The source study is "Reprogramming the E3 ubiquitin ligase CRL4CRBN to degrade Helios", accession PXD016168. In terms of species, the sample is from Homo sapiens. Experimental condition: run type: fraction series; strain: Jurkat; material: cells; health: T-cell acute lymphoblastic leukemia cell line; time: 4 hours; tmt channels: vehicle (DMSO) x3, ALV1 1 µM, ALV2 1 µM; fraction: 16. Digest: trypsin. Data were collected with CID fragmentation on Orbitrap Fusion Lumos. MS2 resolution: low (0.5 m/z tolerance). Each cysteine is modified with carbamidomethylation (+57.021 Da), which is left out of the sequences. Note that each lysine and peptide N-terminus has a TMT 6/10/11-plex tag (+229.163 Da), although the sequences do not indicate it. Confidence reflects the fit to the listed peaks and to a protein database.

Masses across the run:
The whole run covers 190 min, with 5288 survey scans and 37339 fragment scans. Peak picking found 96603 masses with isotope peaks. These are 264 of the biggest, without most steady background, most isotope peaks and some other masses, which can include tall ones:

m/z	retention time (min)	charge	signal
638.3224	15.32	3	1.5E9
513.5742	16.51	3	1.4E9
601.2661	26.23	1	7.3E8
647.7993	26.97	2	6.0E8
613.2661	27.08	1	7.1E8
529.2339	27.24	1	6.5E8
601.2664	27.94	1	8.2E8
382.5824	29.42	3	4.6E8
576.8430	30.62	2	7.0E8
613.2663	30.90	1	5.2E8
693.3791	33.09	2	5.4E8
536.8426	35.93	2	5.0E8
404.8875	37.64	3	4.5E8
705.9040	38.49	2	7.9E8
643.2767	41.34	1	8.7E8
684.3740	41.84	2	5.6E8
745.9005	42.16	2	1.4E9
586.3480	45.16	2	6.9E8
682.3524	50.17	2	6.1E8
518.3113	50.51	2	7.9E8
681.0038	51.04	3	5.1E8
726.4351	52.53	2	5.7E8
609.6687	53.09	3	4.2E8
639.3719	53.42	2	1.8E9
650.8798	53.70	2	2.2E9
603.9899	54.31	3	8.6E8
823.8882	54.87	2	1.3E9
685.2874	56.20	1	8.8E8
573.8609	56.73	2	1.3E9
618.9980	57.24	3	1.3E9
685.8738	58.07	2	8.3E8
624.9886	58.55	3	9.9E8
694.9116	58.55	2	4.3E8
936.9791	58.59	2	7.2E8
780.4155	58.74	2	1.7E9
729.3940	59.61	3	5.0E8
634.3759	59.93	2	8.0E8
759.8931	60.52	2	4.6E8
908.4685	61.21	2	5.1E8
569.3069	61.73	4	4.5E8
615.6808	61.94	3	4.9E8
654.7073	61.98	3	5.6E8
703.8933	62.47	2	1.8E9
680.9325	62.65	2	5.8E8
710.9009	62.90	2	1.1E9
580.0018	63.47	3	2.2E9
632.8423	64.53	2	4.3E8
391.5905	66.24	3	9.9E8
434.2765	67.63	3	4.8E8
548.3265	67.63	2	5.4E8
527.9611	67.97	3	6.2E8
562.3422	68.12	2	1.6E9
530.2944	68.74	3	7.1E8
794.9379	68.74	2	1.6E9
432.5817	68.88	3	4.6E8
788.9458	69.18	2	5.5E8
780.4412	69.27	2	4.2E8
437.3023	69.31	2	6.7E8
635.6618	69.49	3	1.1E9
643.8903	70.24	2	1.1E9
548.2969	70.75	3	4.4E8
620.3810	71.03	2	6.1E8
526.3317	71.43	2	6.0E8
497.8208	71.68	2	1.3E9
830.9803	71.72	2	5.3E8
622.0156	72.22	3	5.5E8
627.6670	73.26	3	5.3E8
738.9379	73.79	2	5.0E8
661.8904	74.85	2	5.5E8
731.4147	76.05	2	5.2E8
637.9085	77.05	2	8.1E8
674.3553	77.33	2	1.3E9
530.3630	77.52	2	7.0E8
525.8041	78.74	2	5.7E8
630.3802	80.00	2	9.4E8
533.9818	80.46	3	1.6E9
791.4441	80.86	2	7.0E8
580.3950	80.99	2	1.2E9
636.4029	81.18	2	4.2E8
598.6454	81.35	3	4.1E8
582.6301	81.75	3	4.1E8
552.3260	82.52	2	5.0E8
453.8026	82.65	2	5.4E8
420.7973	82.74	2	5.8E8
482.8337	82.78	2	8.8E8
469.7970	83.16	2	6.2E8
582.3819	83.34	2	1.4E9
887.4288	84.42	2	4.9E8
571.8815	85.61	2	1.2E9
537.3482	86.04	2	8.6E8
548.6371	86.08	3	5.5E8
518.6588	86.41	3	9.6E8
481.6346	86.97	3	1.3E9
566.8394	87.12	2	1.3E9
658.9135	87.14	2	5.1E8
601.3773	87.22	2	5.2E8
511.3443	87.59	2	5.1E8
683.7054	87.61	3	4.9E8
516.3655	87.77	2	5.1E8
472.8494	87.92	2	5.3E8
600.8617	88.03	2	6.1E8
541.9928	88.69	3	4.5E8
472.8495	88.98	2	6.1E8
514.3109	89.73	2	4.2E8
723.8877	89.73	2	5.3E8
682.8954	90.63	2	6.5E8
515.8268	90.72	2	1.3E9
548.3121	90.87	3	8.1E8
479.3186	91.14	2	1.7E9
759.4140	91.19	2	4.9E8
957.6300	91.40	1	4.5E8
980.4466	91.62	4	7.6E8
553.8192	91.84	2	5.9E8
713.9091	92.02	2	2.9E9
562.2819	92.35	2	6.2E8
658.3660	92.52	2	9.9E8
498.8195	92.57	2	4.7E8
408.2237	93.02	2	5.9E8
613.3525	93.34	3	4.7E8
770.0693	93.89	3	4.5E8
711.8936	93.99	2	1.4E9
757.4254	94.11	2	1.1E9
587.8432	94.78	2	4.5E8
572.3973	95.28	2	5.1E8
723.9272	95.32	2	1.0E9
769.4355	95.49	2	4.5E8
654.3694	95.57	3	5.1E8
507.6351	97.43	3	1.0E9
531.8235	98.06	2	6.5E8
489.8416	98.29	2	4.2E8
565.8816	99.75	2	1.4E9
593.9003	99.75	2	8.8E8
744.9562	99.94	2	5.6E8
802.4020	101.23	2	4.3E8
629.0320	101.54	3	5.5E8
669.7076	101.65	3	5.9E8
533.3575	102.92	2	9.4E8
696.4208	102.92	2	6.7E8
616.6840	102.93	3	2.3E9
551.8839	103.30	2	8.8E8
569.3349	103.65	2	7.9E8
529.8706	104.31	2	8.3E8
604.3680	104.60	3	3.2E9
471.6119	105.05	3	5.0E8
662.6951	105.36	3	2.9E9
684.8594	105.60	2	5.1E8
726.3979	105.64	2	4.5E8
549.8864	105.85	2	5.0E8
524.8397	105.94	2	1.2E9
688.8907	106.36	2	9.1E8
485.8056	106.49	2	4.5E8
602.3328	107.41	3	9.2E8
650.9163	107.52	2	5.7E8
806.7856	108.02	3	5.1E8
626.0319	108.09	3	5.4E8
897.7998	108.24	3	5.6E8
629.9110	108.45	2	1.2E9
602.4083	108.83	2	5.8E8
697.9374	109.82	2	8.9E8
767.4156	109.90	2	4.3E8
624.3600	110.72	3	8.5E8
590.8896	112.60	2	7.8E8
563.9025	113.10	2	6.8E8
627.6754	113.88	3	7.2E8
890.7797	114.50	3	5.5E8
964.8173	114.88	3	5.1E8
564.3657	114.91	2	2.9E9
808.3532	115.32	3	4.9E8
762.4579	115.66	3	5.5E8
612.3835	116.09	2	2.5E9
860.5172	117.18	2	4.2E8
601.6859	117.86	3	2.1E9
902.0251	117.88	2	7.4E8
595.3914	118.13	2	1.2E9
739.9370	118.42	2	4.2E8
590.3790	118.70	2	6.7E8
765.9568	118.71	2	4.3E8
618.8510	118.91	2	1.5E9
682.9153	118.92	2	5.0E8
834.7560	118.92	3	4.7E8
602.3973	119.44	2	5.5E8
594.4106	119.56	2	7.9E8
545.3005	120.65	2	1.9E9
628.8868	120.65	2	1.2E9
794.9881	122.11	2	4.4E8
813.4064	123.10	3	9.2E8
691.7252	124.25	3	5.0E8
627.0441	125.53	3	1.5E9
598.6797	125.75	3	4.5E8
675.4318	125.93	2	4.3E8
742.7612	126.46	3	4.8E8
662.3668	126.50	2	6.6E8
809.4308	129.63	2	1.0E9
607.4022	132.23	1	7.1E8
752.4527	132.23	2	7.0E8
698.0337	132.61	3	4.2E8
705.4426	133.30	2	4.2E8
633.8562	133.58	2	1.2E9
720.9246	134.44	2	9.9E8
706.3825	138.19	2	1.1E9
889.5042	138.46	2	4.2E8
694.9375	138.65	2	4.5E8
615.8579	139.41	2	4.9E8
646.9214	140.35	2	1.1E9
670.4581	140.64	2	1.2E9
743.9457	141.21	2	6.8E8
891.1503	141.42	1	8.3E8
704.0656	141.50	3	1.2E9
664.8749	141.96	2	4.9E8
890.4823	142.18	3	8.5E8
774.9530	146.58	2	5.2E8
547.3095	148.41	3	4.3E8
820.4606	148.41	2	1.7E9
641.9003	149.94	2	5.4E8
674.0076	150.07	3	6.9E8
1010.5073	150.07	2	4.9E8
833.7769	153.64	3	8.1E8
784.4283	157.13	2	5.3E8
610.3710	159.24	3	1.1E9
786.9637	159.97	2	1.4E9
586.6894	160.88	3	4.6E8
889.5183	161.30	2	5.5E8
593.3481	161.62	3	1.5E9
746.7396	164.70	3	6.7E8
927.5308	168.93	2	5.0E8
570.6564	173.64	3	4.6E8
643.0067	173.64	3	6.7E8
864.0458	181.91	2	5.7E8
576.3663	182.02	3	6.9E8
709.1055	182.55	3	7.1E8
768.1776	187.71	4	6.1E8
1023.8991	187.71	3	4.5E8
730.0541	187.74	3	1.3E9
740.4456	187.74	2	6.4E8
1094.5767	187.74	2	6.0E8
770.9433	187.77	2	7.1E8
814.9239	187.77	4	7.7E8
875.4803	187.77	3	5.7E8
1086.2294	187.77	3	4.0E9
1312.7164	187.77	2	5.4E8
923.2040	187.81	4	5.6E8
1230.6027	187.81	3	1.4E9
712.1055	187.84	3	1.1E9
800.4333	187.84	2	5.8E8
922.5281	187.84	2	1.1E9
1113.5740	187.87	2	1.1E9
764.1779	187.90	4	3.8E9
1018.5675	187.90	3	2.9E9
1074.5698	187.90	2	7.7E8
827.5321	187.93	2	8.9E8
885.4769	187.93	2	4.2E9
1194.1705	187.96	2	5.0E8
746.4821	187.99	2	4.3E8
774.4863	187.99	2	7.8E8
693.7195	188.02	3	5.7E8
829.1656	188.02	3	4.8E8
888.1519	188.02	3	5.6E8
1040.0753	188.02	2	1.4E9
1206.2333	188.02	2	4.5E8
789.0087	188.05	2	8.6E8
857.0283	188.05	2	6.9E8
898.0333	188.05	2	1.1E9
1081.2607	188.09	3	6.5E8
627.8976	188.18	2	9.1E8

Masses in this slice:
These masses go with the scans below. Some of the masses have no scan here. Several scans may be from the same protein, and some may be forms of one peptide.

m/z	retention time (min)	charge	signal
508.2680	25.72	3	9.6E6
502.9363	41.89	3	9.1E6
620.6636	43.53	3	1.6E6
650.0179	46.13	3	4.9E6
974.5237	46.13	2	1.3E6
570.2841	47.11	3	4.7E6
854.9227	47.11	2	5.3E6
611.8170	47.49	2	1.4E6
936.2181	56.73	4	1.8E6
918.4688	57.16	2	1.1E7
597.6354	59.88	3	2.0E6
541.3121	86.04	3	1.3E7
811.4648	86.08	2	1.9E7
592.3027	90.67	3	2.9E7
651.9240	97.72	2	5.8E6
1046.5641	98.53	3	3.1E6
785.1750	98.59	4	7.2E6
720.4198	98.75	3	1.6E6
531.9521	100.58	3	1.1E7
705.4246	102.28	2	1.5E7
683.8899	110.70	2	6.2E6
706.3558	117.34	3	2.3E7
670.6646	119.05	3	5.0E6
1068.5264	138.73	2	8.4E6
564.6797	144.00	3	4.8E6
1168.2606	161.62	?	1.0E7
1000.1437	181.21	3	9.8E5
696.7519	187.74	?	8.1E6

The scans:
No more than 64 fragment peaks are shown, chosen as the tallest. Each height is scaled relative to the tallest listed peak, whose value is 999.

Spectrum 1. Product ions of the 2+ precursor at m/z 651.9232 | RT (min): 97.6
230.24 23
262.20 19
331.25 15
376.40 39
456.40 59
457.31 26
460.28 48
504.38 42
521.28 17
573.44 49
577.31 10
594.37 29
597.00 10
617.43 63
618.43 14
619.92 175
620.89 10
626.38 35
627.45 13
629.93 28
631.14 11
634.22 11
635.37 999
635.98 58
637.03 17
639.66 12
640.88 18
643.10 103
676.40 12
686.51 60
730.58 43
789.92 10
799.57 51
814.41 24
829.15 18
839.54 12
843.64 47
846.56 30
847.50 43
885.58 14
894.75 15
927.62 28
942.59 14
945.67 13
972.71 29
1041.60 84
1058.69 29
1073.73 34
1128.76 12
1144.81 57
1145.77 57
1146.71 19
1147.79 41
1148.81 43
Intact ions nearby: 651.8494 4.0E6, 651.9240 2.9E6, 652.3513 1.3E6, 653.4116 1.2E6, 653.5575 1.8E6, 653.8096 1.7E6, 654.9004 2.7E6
Identified fragments: [(376.40, "y1+ +K"), (504.38, "y2+ +Q"), (617.43, "y3+ +L"), (730.58, "y4+ +L"), (843.64, "y5+ +L"), (972.71, "y6+ +E"), (460.28, "b2+ +TE"), (573.44, "b3+ +L"), (686.51, "b4+ +L"), (799.57, "b5+ +L"), (927.62, "b6+ +Q"), (643.10, "precursor-H2O++"), (618.43, "y3+ isotope")]
Peptide: TELLLQK
P(correct): 99%
Protein: Centrosomal protein of 152 kDa (CEP152, O94986)

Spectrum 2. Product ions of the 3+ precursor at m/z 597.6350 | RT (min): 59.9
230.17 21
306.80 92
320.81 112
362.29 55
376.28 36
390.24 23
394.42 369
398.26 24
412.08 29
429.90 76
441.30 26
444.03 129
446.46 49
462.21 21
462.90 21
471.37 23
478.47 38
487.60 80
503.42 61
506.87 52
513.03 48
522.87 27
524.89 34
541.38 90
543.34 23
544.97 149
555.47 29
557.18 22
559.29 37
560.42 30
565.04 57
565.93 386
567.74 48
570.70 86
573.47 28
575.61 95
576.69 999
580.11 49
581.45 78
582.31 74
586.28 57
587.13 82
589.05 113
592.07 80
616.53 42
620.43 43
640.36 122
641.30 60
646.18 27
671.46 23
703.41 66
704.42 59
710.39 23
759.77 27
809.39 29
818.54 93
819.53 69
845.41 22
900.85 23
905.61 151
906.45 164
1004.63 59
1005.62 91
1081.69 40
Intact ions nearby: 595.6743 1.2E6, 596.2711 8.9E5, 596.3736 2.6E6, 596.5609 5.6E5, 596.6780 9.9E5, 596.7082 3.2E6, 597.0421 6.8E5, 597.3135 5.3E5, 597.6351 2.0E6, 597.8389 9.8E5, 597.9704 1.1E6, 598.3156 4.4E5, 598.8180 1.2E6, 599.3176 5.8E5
Identified fragments: [(703.41, "y6+"), (818.54, "y7+ +D"), (905.61, "y8+ +S"), (1004.63, "y9+ +V"), (576.69, "y10++ +M(+15.99)"), (503.42, "b2+ +IC"), (640.36, "b3+ +H"), (320.81, "b3++"), (394.42, "b4++ +M(+15.99)"), (444.03, "b5++ +V"), (487.60, "b6++ +S"), (544.97, "b7++ +D"), (573.47, "b8++ +G"), (541.38, "y4-H2O+"), (641.30, "b3+ isotope")]
Peptide: ICHM(+15.99)VSDGSWVVR
P(correct): 99%
Protein: Integrator complex subunit 4 (INTS4, Q96HW7)

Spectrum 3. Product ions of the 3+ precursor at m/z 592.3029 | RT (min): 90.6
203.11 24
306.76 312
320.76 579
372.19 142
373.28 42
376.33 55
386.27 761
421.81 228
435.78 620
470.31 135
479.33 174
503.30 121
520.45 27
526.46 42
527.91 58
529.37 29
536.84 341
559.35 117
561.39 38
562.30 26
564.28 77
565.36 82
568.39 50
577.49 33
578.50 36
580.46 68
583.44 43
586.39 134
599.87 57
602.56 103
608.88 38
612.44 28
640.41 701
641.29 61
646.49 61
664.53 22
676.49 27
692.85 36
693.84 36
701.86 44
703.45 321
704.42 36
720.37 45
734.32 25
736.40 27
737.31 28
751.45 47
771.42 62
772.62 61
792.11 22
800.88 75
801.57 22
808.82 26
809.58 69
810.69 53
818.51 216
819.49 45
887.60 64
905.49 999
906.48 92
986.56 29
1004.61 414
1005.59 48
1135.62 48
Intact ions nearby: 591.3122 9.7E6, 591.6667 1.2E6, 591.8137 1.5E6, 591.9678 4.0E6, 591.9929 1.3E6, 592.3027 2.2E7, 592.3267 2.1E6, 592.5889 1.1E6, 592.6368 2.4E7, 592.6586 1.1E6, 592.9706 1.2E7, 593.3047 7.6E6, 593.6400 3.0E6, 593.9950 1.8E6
Relative to scan 2, this peptide measures about 16.00 Da lighter. The peaks in common include that scan's b2+, b3+, b3++, y6+, y7+, y8+ and y9+. Shifted by that mass, divided by the ion's charge: that scan's b4++ to 386.27, b5++ to 435.78, b6++ to 479.33, b7++ to 536.84, b8++ to 565.36.
Identified fragments: [(559.35, "y4+"), (646.49, "y5+ +S"), (703.45, "y6+ +G"), (818.51, "y7+ +D"), (905.49, "y8+ +S"), (1004.61, "y9+ +V"), (1135.62, "y10+ +M"), (568.39, "y10++"), (503.30, "b2+ +IC"), (640.41, "b3+ +H"), (320.76, "b3++"), (771.42, "b4+ +M"), (386.27, "b4++"), (435.78, "b5++ +V"), (479.33, "b6++ +S"), (536.84, "b7++ +D"), (565.36, "b8++ +G"), (608.88, "b9++ +S"), (701.86, "b10++ +W"), (751.45, "b11++ +V"), (800.88, "b12++ +V"), (986.56, "y9-H2O+"), (470.31, "b6-H2O++"), (612.44, "a3+"), (586.39, "precursor-H2O+++"), (641.29, "b3+ isotope"), (704.42, "y6+ isotope"), (819.49, "y7+ isotope"), (906.48, "y8+ isotope"), (1005.59, "y9+ isotope")]
Peptide: ICHMVSDGSWVVR
P(correct): 99%
Protein: Integrator complex subunit 4 (INTS4, Q96HW7)

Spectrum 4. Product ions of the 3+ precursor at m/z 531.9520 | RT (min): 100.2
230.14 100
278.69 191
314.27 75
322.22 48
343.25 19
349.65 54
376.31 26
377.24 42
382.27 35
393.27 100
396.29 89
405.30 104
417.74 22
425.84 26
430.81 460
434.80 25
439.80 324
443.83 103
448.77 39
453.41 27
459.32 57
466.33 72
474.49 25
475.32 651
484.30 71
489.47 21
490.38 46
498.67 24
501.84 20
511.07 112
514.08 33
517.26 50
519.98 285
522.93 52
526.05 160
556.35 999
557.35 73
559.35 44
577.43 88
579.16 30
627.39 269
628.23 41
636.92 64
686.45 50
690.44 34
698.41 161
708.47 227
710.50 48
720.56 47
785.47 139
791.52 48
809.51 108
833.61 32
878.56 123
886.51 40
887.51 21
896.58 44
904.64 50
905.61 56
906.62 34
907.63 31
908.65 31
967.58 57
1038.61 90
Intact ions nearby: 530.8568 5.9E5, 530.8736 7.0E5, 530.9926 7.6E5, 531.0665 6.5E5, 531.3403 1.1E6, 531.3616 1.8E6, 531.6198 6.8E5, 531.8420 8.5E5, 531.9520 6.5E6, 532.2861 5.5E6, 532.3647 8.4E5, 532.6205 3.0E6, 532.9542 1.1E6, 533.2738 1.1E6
Identified fragments: [(322.22, "y2+ +FR"), (459.32, "y3+ +H"), (230.14, "y3++"), (556.35, "y4+ +P"), (278.69, "y4++"), (627.39, "y5+ +A"), (314.27, "y5++"), (698.41, "y6+ +A"), (349.65, "y6++"), (785.47, "y7+ +S"), (393.27, "y7++"), (886.51, "y8+ +T"), (443.83, "y8++"), (377.24, "b1+ +F"), (490.38, "b2+ +I"), (577.43, "b3+ +S"), (708.47, "b4+ +M"), (809.51, "b5+ +T"), (405.30, "b5++"), (896.58, "b6+ +S"), (448.77, "b6++"), (967.58, "b7+ +A"), (484.30, "b7++"), (1038.61, "b8+ +A"), (519.98, "b8++"), (636.92, "b10++ +PH"), (710.50, "b11++ +F"), (690.44, "b4-H2O+"), (791.52, "b5-H2O+"), (878.56, "b6-H2O+"), (439.80, "b6-H2O++"), (475.32, "b7-H2O++"), (511.07, "b8-H2O++"), (526.05, "precursor-H2O+++"), (557.35, "y4+ isotope"), (628.23, "y5+ isotope"), (887.51, "y8+ isotope")]
Peptide: FISMTSAAPHFR
P(correct): 99%
Protein: EEF1A lysine methyltransferase 4 (EEF1AKMT4, P0DPD7)

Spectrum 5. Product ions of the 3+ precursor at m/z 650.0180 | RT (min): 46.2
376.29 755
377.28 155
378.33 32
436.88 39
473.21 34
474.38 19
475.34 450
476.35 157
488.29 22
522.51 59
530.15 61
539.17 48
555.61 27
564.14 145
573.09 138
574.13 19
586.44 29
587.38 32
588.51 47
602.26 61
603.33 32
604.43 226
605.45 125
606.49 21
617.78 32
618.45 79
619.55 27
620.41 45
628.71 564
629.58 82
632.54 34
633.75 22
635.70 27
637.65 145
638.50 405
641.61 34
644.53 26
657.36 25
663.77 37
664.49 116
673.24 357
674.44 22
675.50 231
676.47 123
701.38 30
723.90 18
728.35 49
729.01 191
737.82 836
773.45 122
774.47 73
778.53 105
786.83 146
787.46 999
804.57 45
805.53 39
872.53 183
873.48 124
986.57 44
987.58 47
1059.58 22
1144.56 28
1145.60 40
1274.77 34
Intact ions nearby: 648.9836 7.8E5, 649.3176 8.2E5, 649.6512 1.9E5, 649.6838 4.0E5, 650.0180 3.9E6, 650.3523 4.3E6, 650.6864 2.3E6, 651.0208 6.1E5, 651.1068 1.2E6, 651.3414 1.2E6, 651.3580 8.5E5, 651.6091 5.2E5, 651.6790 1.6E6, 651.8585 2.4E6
Identified fragments: [(376.29, "y1+ +K"), (475.34, "y2+ +V"), (604.43, "y3+ +E"), (675.50, "y4+ +A"), (804.57, "y5+ +E"), (588.51, "y9++"), (1274.77, "y10+ +V"), (773.45, "b5+"), (872.53, "b6+ +V"), (986.57, "b7+ +N"), (522.51, "b8++ +G"), (1144.56, "b9+ +T"), (573.09, "b9++"), (637.65, "b10++ +E"), (673.24, "b11++ +A"), (737.82, "b12++ +E"), (786.83, "b13++ +V"), (586.44, "y3-H2O+"), (1059.58, "y8-NH3+"), (728.35, "b12-H2O++"), (377.28, "y1+ isotope"), (476.35, "y2+ isotope"), (676.47, "y4+ isotope"), (774.47, "b5+ isotope"), (873.48, "b6+ isotope")]
Peptide: NQDSVVNGTEAEVK
P(correct): 99%
Protein: Striatin (STRN, O43815)

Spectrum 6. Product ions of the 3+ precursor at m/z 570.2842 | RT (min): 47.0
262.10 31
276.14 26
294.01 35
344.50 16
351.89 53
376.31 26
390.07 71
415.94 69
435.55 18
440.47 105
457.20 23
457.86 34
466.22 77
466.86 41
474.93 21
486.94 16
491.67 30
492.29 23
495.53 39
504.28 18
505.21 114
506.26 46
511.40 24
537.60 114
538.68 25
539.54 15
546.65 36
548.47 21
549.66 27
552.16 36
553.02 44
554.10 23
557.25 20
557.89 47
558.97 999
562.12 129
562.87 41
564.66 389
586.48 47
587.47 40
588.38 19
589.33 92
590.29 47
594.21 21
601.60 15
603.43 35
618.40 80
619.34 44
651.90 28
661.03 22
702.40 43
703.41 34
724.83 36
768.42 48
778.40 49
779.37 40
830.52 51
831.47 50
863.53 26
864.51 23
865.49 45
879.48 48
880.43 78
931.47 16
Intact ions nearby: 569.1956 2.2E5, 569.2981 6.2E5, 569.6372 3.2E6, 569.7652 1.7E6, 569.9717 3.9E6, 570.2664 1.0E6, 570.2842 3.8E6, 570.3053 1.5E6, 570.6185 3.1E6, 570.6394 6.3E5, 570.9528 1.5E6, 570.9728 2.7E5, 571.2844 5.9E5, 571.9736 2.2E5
Identified fragments: [(262.10, "y2+ +SR"), (505.21, "y4+ +DQ"), (618.40, "y5+ +L"), (778.40, "y6+ +C"), (879.48, "y7+ +T"), (440.47, "y7++"), (589.33, "b3+ +ETE"), (702.40, "b4+ +L"), (830.52, "b5+ +Q"), (931.47, "b6+ +T"), (537.60, "b7-H2O++"), (564.66, "precursor-H2O+++"), (506.26, "y4+ isotope"), (590.29, "b3+ isotope")]
Peptide: ETELQTCLDQSR
P(correct): 99%
Protein: Centrosomal protein of 152 kDa (CEP152, O94986)

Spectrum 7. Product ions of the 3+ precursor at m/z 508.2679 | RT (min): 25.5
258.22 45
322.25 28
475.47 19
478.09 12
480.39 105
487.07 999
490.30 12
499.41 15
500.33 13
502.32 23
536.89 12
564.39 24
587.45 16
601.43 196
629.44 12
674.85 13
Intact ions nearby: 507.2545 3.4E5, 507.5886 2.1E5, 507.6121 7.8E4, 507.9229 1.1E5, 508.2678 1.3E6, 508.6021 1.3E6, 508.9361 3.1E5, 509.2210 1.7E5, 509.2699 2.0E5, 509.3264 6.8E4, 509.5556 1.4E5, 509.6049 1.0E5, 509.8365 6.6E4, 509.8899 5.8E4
Identified fragments: [(322.25, "y2+ +M(+15.99)R"), (564.39, "y4+ +LE"), (480.39, "b6++"), (601.43, "b8++ +LE"), (502.32, "precursor-H2O+++")]
Peptide: RPYPTDLEM(+15.99)R
P(correct): 90%
Protein: Mediator of RNA polymerase II transcription subunit 4 (MED4, Q9NPJ6)

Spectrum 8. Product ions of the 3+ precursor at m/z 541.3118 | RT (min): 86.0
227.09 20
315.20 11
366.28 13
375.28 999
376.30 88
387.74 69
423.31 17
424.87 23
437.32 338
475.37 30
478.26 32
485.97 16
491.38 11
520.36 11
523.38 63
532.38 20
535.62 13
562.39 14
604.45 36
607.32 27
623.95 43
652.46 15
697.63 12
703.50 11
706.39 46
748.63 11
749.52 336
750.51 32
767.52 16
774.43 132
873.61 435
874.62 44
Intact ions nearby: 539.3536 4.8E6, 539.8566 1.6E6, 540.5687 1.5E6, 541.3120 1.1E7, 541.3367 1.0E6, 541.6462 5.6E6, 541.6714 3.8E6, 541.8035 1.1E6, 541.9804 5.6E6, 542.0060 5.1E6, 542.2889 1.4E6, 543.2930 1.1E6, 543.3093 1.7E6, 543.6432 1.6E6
Identified fragments: [(376.30, "y1+ +K"), (523.38, "y2+ +F"), (749.52, "y4+ +PE"), (375.28, "y4++"), (424.87, "y5++ +V"), (774.43, "b6+"), (387.74, "b6++"), (873.61, "b7+ +V"), (437.32, "b7++"), (623.95, "b10++ +PEF"), (750.51, "y4+ isotope"), (874.62, "b7+ isotope")]
Peptide: VESTGAVPEFK
P(correct): 99%
Protein: Hydroxysteroid dehydrogenase-like protein 2 (HSDL2, Q6YN16)

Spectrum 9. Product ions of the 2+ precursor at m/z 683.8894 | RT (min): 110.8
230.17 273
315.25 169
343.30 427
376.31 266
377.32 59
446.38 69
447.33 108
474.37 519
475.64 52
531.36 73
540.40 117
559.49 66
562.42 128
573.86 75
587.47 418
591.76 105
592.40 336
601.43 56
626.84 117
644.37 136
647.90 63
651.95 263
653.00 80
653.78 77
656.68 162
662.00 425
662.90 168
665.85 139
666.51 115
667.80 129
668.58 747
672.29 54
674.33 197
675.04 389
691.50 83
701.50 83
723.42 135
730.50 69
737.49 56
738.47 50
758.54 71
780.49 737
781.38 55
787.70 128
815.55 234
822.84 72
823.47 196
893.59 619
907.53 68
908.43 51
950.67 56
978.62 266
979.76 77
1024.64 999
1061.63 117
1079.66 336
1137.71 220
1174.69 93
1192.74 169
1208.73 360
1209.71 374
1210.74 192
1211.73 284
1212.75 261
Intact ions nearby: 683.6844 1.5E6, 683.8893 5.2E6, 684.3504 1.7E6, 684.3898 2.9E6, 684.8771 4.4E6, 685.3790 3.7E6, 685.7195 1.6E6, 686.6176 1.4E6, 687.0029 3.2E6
Identified fragments: [(666.51, "y6+"), (723.42, "y7+ +G"), (780.49, "y8+ +G"), (893.59, "y9+ +L"), (447.33, "y9++"), (1024.64, "y10+ +M"), (343.30, "b1+ +L"), (474.37, "b2+ +M"), (587.47, "b3+ +L"), (644.37, "b4+ +G"), (701.50, "b5+ +G"), (758.54, "b6+ +G"), (815.55, "b7+ +G"), (978.62, "b8+ +Y"), (1079.66, "b9+ +T"), (1192.74, "b10+ +I"), (592.40, "y5-NH3+"), (1061.63, "b9-H2O+"), (1174.69, "b10-H2O+"), (315.25, "a1+"), (446.38, "a2+"), (559.49, "a3+"), (730.50, "a6+"), (950.67, "a8+"), (675.04, "precursor-H2O++"), (781.38, "y8+ isotope"), (979.76, "b8+ isotope")]
Peptide: LMLGGGGYTIR
P(correct): 99%
Protein: Histone deacetylase 1 (HDAC1, Q13547) (or a close relative)

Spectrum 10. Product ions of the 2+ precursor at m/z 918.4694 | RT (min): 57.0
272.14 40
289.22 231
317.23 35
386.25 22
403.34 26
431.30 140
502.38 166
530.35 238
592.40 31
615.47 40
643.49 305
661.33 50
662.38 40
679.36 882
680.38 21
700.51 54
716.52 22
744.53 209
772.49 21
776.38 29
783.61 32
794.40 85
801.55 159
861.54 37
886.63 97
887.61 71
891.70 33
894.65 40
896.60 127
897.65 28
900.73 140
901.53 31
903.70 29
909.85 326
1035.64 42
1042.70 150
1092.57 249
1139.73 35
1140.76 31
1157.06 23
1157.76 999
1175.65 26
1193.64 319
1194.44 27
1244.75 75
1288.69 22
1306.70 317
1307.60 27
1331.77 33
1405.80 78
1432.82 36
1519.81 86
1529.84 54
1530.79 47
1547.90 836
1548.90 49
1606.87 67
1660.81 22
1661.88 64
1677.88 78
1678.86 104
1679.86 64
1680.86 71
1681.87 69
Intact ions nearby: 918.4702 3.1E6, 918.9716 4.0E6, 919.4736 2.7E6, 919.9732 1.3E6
Identified fragments: [(289.22, "y2+ +NR"), (592.40, "y5+ +STD"), (679.36, "y6+ +S"), (794.40, "y7+ +D"), (1035.64, "y9+ +LQ"), (1092.57, "y10+ +G"), (1193.64, "y11+ +T"), (1306.70, "y12+ +L"), (1405.80, "y13+ +V"), (1519.81, "y14+ +N"), (317.23, "b1+ +S"), (431.30, "b2+ +N"), (530.35, "b3+ +V"), (643.49, "b4+ +L"), (744.53, "b5+ +T"), (801.55, "b6+ +G"), (1042.70, "b8+ +LQ"), (1157.76, "b9+ +D"), (1244.75, "b10+ +S"), (1331.77, "b11+ +S"), (1432.82, "b12+ +T"), (1547.90, "b13+ +D"), (1661.88, "b14+ +N"), (272.14, "y2-NH3+"), (386.25, "y3-H2O+"), (661.33, "y6-H2O+"), (776.38, "y7-H2O+"), (1175.65, "y11-H2O+"), (1288.69, "y12-H2O+"), (783.61, "b6-H2O+"), (896.60, "b7-H2O+"), (1139.73, "b9-H2O+"), (1529.84, "b13-H2O+"), (403.34, "a2+"), (502.38, "a3+"), (615.47, "a4+"), (716.52, "a5+"), (886.63, "a7+"), (909.85, "precursor-H2O++"), (680.38, "y6+ isotope"), (1194.44, "y11+ isotope"), (1307.60, "y12+ isotope"), (1548.90, "b13+ isotope")]
Peptide: SNVLTGLQDSSTDNR
P(correct): 99%
Protein: E3 SUMO-protein ligase CBX4 (CBX4, O00257)

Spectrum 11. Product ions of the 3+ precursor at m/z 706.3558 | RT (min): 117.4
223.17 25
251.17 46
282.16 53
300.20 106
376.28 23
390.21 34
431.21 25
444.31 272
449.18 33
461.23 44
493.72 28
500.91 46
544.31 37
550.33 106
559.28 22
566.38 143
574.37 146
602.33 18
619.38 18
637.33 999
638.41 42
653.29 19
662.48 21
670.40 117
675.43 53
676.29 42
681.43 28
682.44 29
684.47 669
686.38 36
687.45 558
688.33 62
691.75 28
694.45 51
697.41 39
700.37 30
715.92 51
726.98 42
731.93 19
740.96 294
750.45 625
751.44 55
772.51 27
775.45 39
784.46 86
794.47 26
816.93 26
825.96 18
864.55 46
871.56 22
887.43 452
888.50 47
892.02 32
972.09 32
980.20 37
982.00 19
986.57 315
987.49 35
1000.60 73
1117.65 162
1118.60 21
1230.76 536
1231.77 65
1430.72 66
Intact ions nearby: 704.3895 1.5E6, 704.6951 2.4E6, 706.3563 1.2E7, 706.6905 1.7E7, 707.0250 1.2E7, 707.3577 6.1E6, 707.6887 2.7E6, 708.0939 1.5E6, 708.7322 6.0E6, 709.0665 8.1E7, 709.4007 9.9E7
Identified fragments: [(449.18, "y3+ +NCR"), (550.33, "y4+ +T"), (637.33, "y5+ +S"), (750.45, "y6+ +I"), (887.43, "y7+ +H"), (1000.60, "y8+ +L"), (500.91, "y8++"), (566.38, "y9++ +M"), (1430.72, "y12+ +PSD"), (715.92, "y12++"), (772.51, "y13++ +I"), (864.55, "y15++ +AI"), (390.21, "b1+ +C"), (461.23, "b2+ +A"), (574.37, "b3+ +I"), (687.45, "b4+ +I"), (871.56, "b6+ +PS"), (986.57, "b7+ +D"), (1117.65, "b8+ +M"), (559.28, "b8++"), (1230.76, "b9+ +L"), (684.47, "b10++ +H"), (740.96, "b11++ +I"), (892.02, "b14++ +STN"), (972.09, "b15++ +C"), (431.21, "y3-H2O+"), (670.40, "b4-NH3+"), (675.43, "b10-H2O++"), (775.45, "b12-H2O++"), (444.31, "y7++ or b2-NH3+"), (784.46, "b5+ or b12++"), (638.41, "y5+ isotope"), (688.33, "b4+ isotope"), (751.44, "y6+ isotope"), (888.50, "y7+ isotope"), (987.49, "b7+ isotope"), (1118.60, "b8+ isotope"), (1231.77, "b9+ isotope")]
Peptide: CAIIPSDMLHISTNCR
P(correct): 99%
Protein: Protein BANP (BANP, Q8N9N5)

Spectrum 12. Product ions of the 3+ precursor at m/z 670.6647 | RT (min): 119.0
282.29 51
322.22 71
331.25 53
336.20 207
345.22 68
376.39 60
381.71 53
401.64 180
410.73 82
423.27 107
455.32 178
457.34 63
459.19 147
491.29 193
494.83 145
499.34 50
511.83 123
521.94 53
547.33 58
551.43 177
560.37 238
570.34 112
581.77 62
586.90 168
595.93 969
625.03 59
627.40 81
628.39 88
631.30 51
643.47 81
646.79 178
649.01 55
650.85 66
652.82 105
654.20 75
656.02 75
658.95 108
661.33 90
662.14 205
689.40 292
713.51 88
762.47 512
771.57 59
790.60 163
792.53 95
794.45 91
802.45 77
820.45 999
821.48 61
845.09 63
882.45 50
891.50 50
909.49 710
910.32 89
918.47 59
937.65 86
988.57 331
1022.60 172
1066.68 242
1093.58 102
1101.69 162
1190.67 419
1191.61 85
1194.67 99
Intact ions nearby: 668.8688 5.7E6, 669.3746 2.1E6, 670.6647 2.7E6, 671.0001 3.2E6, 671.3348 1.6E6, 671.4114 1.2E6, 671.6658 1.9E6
Identified fragments: [(322.22, "y2+ +FR"), (423.27, "y3+ +T"), (560.37, "y4+ +H"), (762.47, "y6+ +SD"), (381.71, "y6++"), (909.49, "y7+ +F"), (455.32, "y7++"), (1022.60, "y8+ +L"), (511.83, "y8++"), (1093.58, "y9+ +A"), (547.33, "y9++"), (1190.67, "y10+ +P"), (595.93, "y10++"), (331.25, "b1+ +T"), (491.29, "b2+ +C"), (689.40, "b4+ +PT"), (820.45, "b5+ +M"), (988.57, "b7+ +PA"), (494.83, "b7++"), (1101.69, "b8+ +L"), (551.43, "b8++"), (625.03, "b9++ +F"), (794.45, "b12++ +SDH"), (845.09, "b13++ +T"), (918.47, "b14++ +F"), (891.50, "y7-H2O+"), (586.90, "y10-H2O++"), (570.34, "b3-H2O+"), (802.45, "b5-H2O+"), (661.33, "y11++ or a4+"), (821.48, "b5+ isotope"), (910.32, "y7+ isotope"), (1191.61, "y10+ isotope")]
Peptide: TCPTMPALFSDHTFR
P(correct): 99%
Protein: Integrator complex subunit 4 (INTS4, Q96HW7)

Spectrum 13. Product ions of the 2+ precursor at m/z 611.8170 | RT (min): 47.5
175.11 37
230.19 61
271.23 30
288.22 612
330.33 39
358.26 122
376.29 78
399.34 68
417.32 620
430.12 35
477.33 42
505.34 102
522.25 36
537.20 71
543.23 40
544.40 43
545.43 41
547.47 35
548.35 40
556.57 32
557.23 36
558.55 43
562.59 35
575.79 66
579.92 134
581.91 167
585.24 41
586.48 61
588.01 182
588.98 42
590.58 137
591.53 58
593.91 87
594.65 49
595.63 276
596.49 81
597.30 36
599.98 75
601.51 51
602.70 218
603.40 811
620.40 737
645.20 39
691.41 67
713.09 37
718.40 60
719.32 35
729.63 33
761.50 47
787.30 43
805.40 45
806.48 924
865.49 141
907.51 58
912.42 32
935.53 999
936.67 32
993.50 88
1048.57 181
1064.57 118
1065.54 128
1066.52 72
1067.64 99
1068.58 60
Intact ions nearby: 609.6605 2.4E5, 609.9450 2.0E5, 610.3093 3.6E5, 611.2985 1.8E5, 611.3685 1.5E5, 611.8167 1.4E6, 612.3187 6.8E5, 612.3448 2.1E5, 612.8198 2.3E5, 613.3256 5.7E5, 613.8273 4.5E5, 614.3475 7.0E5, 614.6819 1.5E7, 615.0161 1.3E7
Identified fragments: [(175.11, "y1+ +R"), (288.22, "y2+ +L"), (417.32, "y3+ +E"), (603.40, "y5+ +AD"), (718.40, "y6+ +D"), (865.49, "y7+ +F"), (358.26, "b1+ +Q"), (505.34, "b2+ +F"), (620.40, "b3+ +D"), (691.41, "b4+ +A"), (806.48, "b5+ +D"), (935.53, "b6+ +E"), (1048.57, "b7+ +L"), (271.23, "y2-NH3+"), (399.34, "y3-H2O+"), (330.33, "a1+"), (477.33, "a2+"), (907.51, "a6+"), (602.70, "precursor-H2O++"), (719.32, "y6+ isotope"), (936.67, "b6+ isotope")]
Peptide: QFDADELR
P(correct): 99%
Protein: Annexin A1 (ANXA1, P04083)

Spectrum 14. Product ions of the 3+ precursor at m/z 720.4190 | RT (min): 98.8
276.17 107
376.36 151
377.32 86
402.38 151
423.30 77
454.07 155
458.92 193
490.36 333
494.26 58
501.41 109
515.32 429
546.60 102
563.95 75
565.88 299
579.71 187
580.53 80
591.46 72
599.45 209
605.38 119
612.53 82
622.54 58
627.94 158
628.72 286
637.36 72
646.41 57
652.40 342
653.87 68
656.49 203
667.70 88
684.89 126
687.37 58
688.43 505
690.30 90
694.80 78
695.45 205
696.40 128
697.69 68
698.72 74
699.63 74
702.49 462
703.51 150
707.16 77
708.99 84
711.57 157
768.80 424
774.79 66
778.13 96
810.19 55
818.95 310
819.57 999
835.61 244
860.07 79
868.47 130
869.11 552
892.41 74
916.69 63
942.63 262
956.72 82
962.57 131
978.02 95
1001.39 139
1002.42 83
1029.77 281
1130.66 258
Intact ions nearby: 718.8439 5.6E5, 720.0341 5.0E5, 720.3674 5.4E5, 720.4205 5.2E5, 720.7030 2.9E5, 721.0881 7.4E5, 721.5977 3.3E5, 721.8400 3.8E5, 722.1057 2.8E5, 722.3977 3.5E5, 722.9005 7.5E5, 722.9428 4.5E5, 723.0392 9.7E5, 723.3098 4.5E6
Identified fragments: [(376.36, "y1+ +K"), (490.36, "y2+ +N"), (605.38, "y3+ +N(+0.98)"), (962.57, "y6+ +GWN"), (1130.66, "y8+ +PA"), (565.88, "y8++"), (622.54, "y9++ +L"), (402.38, "b3++ +KSE"), (916.69, "b4+ +L"), (458.92, "b4++"), (1029.77, "b5+ +L"), (515.32, "b5++"), (563.95, "b6++ +P"), (599.45, "b7++ +A"), (627.94, "b8++ +G"), (835.61, "b11++ +WNN(+0.98)"), (892.41, "b12++ +N"), (656.49, "b2-H2O+"), (646.41, "a2+"), (778.13, "b10++ or y12-H2O++")]
Peptide: KSELLPAGWNN(+0.98)NK
P(correct): 95%
Protein: Proteasome inhibitor PI31 subunit (PSMF1, Q92530)

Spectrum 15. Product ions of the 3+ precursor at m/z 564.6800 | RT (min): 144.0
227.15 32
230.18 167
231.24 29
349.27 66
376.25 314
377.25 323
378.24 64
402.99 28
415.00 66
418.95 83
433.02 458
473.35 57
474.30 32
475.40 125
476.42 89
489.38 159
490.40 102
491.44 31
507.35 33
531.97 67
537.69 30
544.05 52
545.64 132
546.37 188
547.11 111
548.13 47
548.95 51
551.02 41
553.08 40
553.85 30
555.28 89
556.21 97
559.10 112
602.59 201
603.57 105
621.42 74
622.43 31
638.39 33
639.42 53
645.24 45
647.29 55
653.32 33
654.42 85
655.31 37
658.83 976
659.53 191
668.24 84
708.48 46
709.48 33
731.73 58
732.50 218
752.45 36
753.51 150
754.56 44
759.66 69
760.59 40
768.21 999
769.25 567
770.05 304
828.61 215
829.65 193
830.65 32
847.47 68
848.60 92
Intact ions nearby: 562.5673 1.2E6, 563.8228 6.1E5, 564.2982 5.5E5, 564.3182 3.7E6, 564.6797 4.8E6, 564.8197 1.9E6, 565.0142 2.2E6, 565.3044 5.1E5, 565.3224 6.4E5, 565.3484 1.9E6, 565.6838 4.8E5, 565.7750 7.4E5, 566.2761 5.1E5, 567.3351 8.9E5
Identified fragments: [(376.25, "y1+ +K"), (489.38, "y2+ +L"), (828.61, "y5+ +PEL"), (377.25, "b1+ +F"), (621.42, "b3+ +PF"), (708.48, "b4+ +S"), (433.02, "b5++ +R"), (349.27, "a1+"), (602.59, "b8++ or y3+"), (658.83, "b9++ or y9++"), (378.24, "b1+ isotope"), (622.43, "b3+ isotope")]
Peptide: FPFSRPELLK
P(correct): 99%
Protein: THAP domain-containing protein 3 (THAP3, Q8WTV1)

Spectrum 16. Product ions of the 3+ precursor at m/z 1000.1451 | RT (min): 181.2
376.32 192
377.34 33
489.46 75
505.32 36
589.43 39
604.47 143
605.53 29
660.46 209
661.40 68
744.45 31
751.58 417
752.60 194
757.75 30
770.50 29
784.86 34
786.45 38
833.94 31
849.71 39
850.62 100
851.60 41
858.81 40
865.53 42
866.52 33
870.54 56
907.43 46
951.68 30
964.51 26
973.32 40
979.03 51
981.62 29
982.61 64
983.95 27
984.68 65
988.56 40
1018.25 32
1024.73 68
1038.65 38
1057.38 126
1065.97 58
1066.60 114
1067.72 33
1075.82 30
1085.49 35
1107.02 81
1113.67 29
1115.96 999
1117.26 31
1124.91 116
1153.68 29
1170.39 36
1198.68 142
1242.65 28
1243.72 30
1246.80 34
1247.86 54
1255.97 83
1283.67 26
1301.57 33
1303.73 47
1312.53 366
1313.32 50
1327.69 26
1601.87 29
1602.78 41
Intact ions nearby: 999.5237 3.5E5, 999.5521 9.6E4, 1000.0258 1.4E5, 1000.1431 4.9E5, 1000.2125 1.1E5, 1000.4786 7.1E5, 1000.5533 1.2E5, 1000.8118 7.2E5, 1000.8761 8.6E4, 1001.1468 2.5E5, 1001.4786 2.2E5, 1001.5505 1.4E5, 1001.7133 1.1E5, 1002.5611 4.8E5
Identified fragments: [(376.32, "y1+ +K"), (489.46, "y2+ +I"), (604.47, "y3+ +D"), (751.58, "y4+ +F"), (850.62, "y5+ +V"), (951.68, "y6+ +T"), (1038.65, "y7+ +S"), (1153.68, "y8+ +D"), (589.43, "b3+ +VEM"), (660.46, "b4+ +A"), (870.54, "b6+ +PL"), (984.68, "b7+ +N"), (1113.67, "b8+ +E"), (1242.65, "b9+ +E"), (1601.87, "b12+ +DDE"), (1124.91, "b18++"), (1255.97, "b20++ +FD"), (1312.53, "b21++ +I"), (1115.96, "b18-H2O++"), (377.34, "y1+ isotope"), (605.53, "y3+ isotope"), (661.40, "b4+ isotope"), (752.60, "y4+ isotope"), (851.60, "y5+ isotope")]
Peptide: VEMAPLNEEDDEDEDSTVFDIK
P(correct): 99%
Protein: Membrane protein FAM174B (FAM174B, Q3ZCQ3)

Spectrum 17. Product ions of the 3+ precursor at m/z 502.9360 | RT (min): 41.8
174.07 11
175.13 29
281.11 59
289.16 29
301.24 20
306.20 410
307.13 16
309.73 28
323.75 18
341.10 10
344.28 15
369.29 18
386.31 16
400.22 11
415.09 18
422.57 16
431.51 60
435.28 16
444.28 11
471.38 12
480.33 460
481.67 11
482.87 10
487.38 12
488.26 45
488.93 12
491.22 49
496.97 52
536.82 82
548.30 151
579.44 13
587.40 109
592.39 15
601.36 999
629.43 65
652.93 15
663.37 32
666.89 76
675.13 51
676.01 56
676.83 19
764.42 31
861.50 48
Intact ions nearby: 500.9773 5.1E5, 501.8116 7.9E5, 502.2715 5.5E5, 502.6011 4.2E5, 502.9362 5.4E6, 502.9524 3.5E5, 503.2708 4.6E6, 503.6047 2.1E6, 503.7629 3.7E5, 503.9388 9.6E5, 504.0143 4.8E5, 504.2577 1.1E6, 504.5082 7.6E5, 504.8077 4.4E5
Relative to scan 7, this peptide measures about 16.00 Da lighter. The peaks in common include scan 7's b6++ and b8++. Moved by the same mass: that scan's y2+ to 306.20, y4+ to 548.30.
Identified fragments: [(175.13, "y1+ +R"), (306.20, "y2+ +M"), (548.30, "y4+ +LE"), (663.37, "y5+ +D"), (764.42, "y6+ +T"), (861.50, "y7+ +P"), (431.51, "y7++"), (480.33, "b6++"), (536.82, "b7++ +L"), (601.36, "b8++ +E"), (666.89, "b9++ +M"), (289.16, "y2-NH3+"), (629.43, "b3-NH3+"), (496.97, "precursor-H2O+++")]
Peptide: RPYPTDLEMR
P(correct): 99%
Protein: Mediator of RNA polymerase II transcription subunit 4 (MED4, Q9NPJ6)

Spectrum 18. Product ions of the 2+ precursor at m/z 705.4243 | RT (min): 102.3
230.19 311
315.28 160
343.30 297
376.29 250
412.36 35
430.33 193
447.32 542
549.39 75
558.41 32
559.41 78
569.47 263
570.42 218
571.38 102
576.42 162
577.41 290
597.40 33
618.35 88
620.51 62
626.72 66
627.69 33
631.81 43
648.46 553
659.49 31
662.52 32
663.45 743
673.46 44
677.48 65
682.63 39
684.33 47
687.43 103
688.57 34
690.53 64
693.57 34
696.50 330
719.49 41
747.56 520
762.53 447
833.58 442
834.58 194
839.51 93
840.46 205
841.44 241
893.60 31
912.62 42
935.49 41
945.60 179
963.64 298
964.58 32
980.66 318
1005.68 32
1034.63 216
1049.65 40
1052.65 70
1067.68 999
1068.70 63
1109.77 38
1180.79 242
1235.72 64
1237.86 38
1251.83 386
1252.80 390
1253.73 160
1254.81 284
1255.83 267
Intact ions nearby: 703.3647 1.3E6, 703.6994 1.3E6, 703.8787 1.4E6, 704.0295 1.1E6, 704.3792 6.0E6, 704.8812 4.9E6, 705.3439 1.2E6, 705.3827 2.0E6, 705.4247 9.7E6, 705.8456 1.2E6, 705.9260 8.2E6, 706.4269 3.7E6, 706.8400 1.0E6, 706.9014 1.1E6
Identified fragments: [(376.29, "y1+ +K"), (447.32, "y2+ +A"), (576.42, "y3+ +E"), (663.45, "y4+ +S"), (762.53, "y5+ +V"), (833.58, "y6+ +A"), (980.66, "y7+ +F"), (1067.68, "y8+ +S"), (343.30, "b1+ +I"), (430.33, "b2+ +S"), (577.41, "b3+ +F"), (648.46, "b4+ +A"), (747.56, "b5+ +V"), (834.58, "b6+ +S"), (963.64, "b7+ +E"), (1034.63, "b8+ +A"), (558.41, "y3-H2O+"), (1049.65, "y8-H2O+"), (412.36, "b2-H2O+"), (945.60, "b7-H2O+"), (315.28, "a1+"), (549.39, "a3+"), (620.51, "a4+"), (719.49, "a5+"), (696.50, "precursor-H2O++"), (964.58, "b7+ isotope"), (1068.70, "y8+ isotope")]
Peptide: ISFAVSEAK
P(correct): 99%
Protein: Centrosomal protein of 152 kDa (CEP152, O94986)

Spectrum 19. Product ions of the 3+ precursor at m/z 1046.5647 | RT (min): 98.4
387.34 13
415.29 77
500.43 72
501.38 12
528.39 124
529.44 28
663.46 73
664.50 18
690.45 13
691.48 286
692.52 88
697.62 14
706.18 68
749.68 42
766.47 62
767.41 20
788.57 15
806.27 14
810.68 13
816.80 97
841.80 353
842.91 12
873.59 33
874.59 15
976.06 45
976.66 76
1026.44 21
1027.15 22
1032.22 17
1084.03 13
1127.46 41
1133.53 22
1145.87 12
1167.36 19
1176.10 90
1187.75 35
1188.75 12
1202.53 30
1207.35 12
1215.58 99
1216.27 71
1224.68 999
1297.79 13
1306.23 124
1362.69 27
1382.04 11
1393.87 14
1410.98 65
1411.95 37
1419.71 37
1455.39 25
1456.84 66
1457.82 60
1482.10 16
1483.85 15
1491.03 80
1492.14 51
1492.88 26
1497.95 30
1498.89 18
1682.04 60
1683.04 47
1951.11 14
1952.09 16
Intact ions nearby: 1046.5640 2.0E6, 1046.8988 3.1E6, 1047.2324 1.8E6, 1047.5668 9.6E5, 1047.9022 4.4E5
Identified fragments: [(873.59, "y6+"), (706.18, "y12++"), (1497.95, "y13+ +S"), (749.68, "y13++"), (1682.04, "y15+ +AL"), (841.80, "y15++"), (1951.11, "y18+ +PGD"), (976.06, "y18++"), (1127.46, "y21++ +SNT"), (1176.10, "y22++ +P"), (816.80, "y23+++ +P"), (415.29, "b2+ +AN"), (528.39, "b3+ +L"), (691.48, "b4+ +Y"), (1187.75, "b9+"), (1456.84, "b12+ +PGD"), (500.43, "a3+"), (663.46, "a4+"), (1215.58, "y23-H2O++ or y23-NH3++"), (529.44, "b3+ isotope"), (692.52, "b4+ isotope"), (874.59, "y6+ isotope"), (1188.75, "b9+ isotope"), (1457.82, "b12+ isotope"), (1498.89, "y13+ isotope"), (1683.04, "y15+ isotope"), (1952.09, "y18+ isotope")]
Peptide: ANLYPPSNTPGDALSPGGGLRPNGQTK
P(correct): 99%
Protein: Egl nine homolog 1 (EGLN1, Q9GZT9)

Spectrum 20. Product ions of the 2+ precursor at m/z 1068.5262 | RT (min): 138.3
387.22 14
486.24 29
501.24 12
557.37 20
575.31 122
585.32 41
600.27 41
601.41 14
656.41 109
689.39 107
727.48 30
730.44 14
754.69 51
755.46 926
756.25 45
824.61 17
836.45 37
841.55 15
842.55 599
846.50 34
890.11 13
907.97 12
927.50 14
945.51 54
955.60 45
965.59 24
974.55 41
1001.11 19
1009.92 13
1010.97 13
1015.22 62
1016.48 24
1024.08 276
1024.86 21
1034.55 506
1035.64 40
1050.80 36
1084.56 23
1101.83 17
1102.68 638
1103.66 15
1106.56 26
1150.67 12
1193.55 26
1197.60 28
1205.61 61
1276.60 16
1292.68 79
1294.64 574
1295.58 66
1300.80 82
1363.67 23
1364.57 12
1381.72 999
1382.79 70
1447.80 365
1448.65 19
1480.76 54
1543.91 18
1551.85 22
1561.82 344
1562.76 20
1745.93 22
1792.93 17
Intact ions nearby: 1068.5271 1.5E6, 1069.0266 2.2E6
Identified fragments: [(575.31, "y6+"), (689.39, "y7+ +N"), (836.45, "y8+ +F"), (1034.55, "y10+ +PT"), (1197.60, "y11+ +Y"), (1294.64, "y12+ +P"), (1381.72, "y13+ +S"), (1480.76, "y14+ +V"), (1551.85, "y15+ +A"), (585.32, "b5+"), (656.41, "b6+ +A"), (755.46, "b7+ +V"), (842.55, "b8+ +S"), (1102.68, "b10+ +PY"), (1300.80, "b12+ +PT"), (1447.80, "b13+ +F"), (1561.82, "b14+ +N"), (1745.93, "b16+ +PS"), (1016.48, "y10-H2O+"), (1276.60, "y12-H2O+"), (1363.67, "y13-H2O+"), (1084.56, "b10-H2O+"), (727.48, "a7+"), (1035.64, "y10+ isotope"), (1103.66, "b10+ isotope"), (1295.58, "y12+ isotope"), (1382.79, "y13+ isotope"), (1448.65, "b13+ isotope"), (1562.76, "b14+ isotope")]
Peptide: GGPGSAVSPYPTFNPSSDVA
P(correct): 99%
Protein: Annexin A1 (ANXA1, P04083)

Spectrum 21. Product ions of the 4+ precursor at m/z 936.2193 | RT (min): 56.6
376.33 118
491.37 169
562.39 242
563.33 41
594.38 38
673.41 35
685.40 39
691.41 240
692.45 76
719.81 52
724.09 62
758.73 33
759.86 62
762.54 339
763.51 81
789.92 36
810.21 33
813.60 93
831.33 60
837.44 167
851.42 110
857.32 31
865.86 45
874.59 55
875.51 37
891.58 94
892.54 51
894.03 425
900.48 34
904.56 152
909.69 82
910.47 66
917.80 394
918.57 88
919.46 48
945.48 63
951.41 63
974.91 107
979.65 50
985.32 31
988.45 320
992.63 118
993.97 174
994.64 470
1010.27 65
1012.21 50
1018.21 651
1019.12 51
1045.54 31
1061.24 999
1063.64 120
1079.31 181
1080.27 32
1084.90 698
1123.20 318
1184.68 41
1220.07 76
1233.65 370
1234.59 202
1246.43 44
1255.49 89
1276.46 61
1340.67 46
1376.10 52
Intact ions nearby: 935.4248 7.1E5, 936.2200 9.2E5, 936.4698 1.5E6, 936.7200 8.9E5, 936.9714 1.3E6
Identified fragments: [(376.33, "y1+ +K"), (491.37, "y2+ +D"), (562.39, "y3+ +A"), (691.41, "y4+ +E"), (762.54, "y5+ +A"), (891.58, "y6+ +E"), (992.63, "y7+ +T"), (1063.64, "y8+ +A"), (1255.49, "y23++"), (837.44, "y23+++"), (1233.65, "b11+"), (979.65, "b19++"), (1079.31, "b21++ +AQ"), (813.60, "b24+++ +PLA"), (851.42, "b25+++ +L"), (894.03, "b26+++ +Q"), (917.80, "b27+++ +A"), (994.64, "b29+++ +TE"), (1018.21, "b30+++ +A"), (1061.24, "b31+++ +E"), (1084.90, "b32+++ +A"), (1123.20, "b33+++ +D"), (673.41, "y4-H2O+"), (874.59, "y6-NH3+"), (563.33, "y3+ isotope"), (692.45, "y4+ isotope"), (763.51, "y5+ isotope"), (875.51, "y6-NH3+ isotope"), (892.54, "y6+ isotope"), (1234.59, "b11+ isotope")]
Peptide: DSASQGTGQGDPGPAAGHHAQPLALQATEAEADK
P(correct): 99%
Protein: Centrosomal protein of 152 kDa (CEP152, O94986)

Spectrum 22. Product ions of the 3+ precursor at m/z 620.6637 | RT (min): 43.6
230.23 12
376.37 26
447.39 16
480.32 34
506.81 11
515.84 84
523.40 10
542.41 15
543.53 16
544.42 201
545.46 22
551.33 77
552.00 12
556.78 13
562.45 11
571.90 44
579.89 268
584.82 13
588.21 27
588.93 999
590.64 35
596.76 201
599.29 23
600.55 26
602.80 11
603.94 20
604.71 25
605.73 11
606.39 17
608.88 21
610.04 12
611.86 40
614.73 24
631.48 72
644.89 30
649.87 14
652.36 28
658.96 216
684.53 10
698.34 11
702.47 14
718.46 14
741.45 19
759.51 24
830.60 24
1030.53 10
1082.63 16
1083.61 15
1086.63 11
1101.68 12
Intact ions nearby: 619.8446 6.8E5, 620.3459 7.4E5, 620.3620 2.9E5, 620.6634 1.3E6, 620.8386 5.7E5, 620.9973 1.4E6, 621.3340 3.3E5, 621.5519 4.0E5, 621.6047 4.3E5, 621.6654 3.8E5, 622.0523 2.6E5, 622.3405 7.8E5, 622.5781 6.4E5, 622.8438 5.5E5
Identified fragments: [(376.37, "y1+ +K"), (544.42, "y3+ +PA"), (631.48, "y4+ +S"), (759.51, "y6+ +GA"), (830.60, "y7+ +A"), (480.32, "b7++"), (551.33, "b9++ +AA"), (579.89, "b10++ +G"), (658.96, "b12++ +AS"), (515.84, "y9++ or b8++"), (614.73, "precursor-H2O+++"), (545.46, "y3+ isotope")]
Peptide: GDVT(+27.99)AEEAAGASPAK
P(correct): 40%
Protein: MARCKS-related protein (MARCKSL1, P49006), if the peptide is right

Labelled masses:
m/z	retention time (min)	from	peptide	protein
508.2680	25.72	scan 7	RPYPTDLEM(+15.99)R	MED4
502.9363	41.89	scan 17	RPYPTDLEMR	MED4
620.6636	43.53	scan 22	GDVT(+27.99)AEEAAGASPAK (only a guess)	MARCKSL1, if the peptide is right
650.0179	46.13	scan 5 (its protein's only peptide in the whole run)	NQDSVVNGTEAEVK	STRN (rests on one peptide)
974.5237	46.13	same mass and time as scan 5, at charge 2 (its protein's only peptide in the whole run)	NQDSVVNGTEAEVK	STRN (rests on one peptide)
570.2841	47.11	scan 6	ETELQTCLDQSR	CEP152
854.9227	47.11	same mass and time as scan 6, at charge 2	ETELQTCLDQSR	CEP152
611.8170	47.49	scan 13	QFDADELR	ANXA1
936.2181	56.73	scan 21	DSASQGTGQGDPGPAAGHHAQPLALQATEAEADK	CEP152
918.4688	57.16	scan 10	SNVLTGLQDSSTDNR	CBX4
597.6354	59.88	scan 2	ICHM(+15.99)VSDGSWVVR	INTS4
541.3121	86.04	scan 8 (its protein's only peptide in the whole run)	VESTGAVPEFK	HSDL2 (rests on one peptide)
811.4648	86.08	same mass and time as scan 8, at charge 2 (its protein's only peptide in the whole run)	VESTGAVPEFK	HSDL2 (rests on one peptide)
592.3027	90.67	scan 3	ICHMVSDGSWVVR	INTS4
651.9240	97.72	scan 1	TELLLQK	CEP152
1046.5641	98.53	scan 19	ANLYPPSNTPGDALSPGGGLRPNGQTK	EGLN1
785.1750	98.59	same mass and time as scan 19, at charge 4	ANLYPPSNTPGDALSPGGGLRPNGQTK	EGLN1
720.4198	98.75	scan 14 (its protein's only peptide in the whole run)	KSELLPAGWNN(+0.98)NK	PSMF1 (rests on one peptide)
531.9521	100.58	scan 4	FISMTSAAPHFR	EEF1AKMT4
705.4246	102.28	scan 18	ISFAVSEAK	CEP152
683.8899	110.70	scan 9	LMLGGGGYTIR	HDAC1 (or a close relative)
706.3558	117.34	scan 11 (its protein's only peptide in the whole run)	CAIIPSDMLHISTNCR	BANP (rests on one peptide)
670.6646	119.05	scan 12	TCPTMPALFSDHTFR	INTS4
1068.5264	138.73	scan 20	GGPGSAVSPYPTFNPSSDVA	ANXA1
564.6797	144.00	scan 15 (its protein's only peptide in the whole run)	FPFSRPELLK	THAP3 (rests on one peptide)
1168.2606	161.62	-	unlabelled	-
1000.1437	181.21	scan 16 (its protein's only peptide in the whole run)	VEMAPLNEEDDEDEDSTVFDIK	FAM174B (rests on one peptide)
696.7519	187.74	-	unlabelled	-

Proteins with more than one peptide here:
- Scans 1, 6, 18 and 21: 4 peptides of Centrosomal protein of 152 kDa (CEP152, O94986). These scans cover residues 899-907, 1006-1024 and 1124-1157 of its 1710 residues.
- Scans 2, 3 and 12: 2 peptides of Integrator complex subunit 4 (INTS4, Q96HW7). These scans cover residues 287-299 and 557-571 of its 963 residues.
- Scans 13 and 20: 2 peptides of Annexin A1 (ANXA1, P04083). These scans cover residues 30-49 and 117-124 of its 346 residues.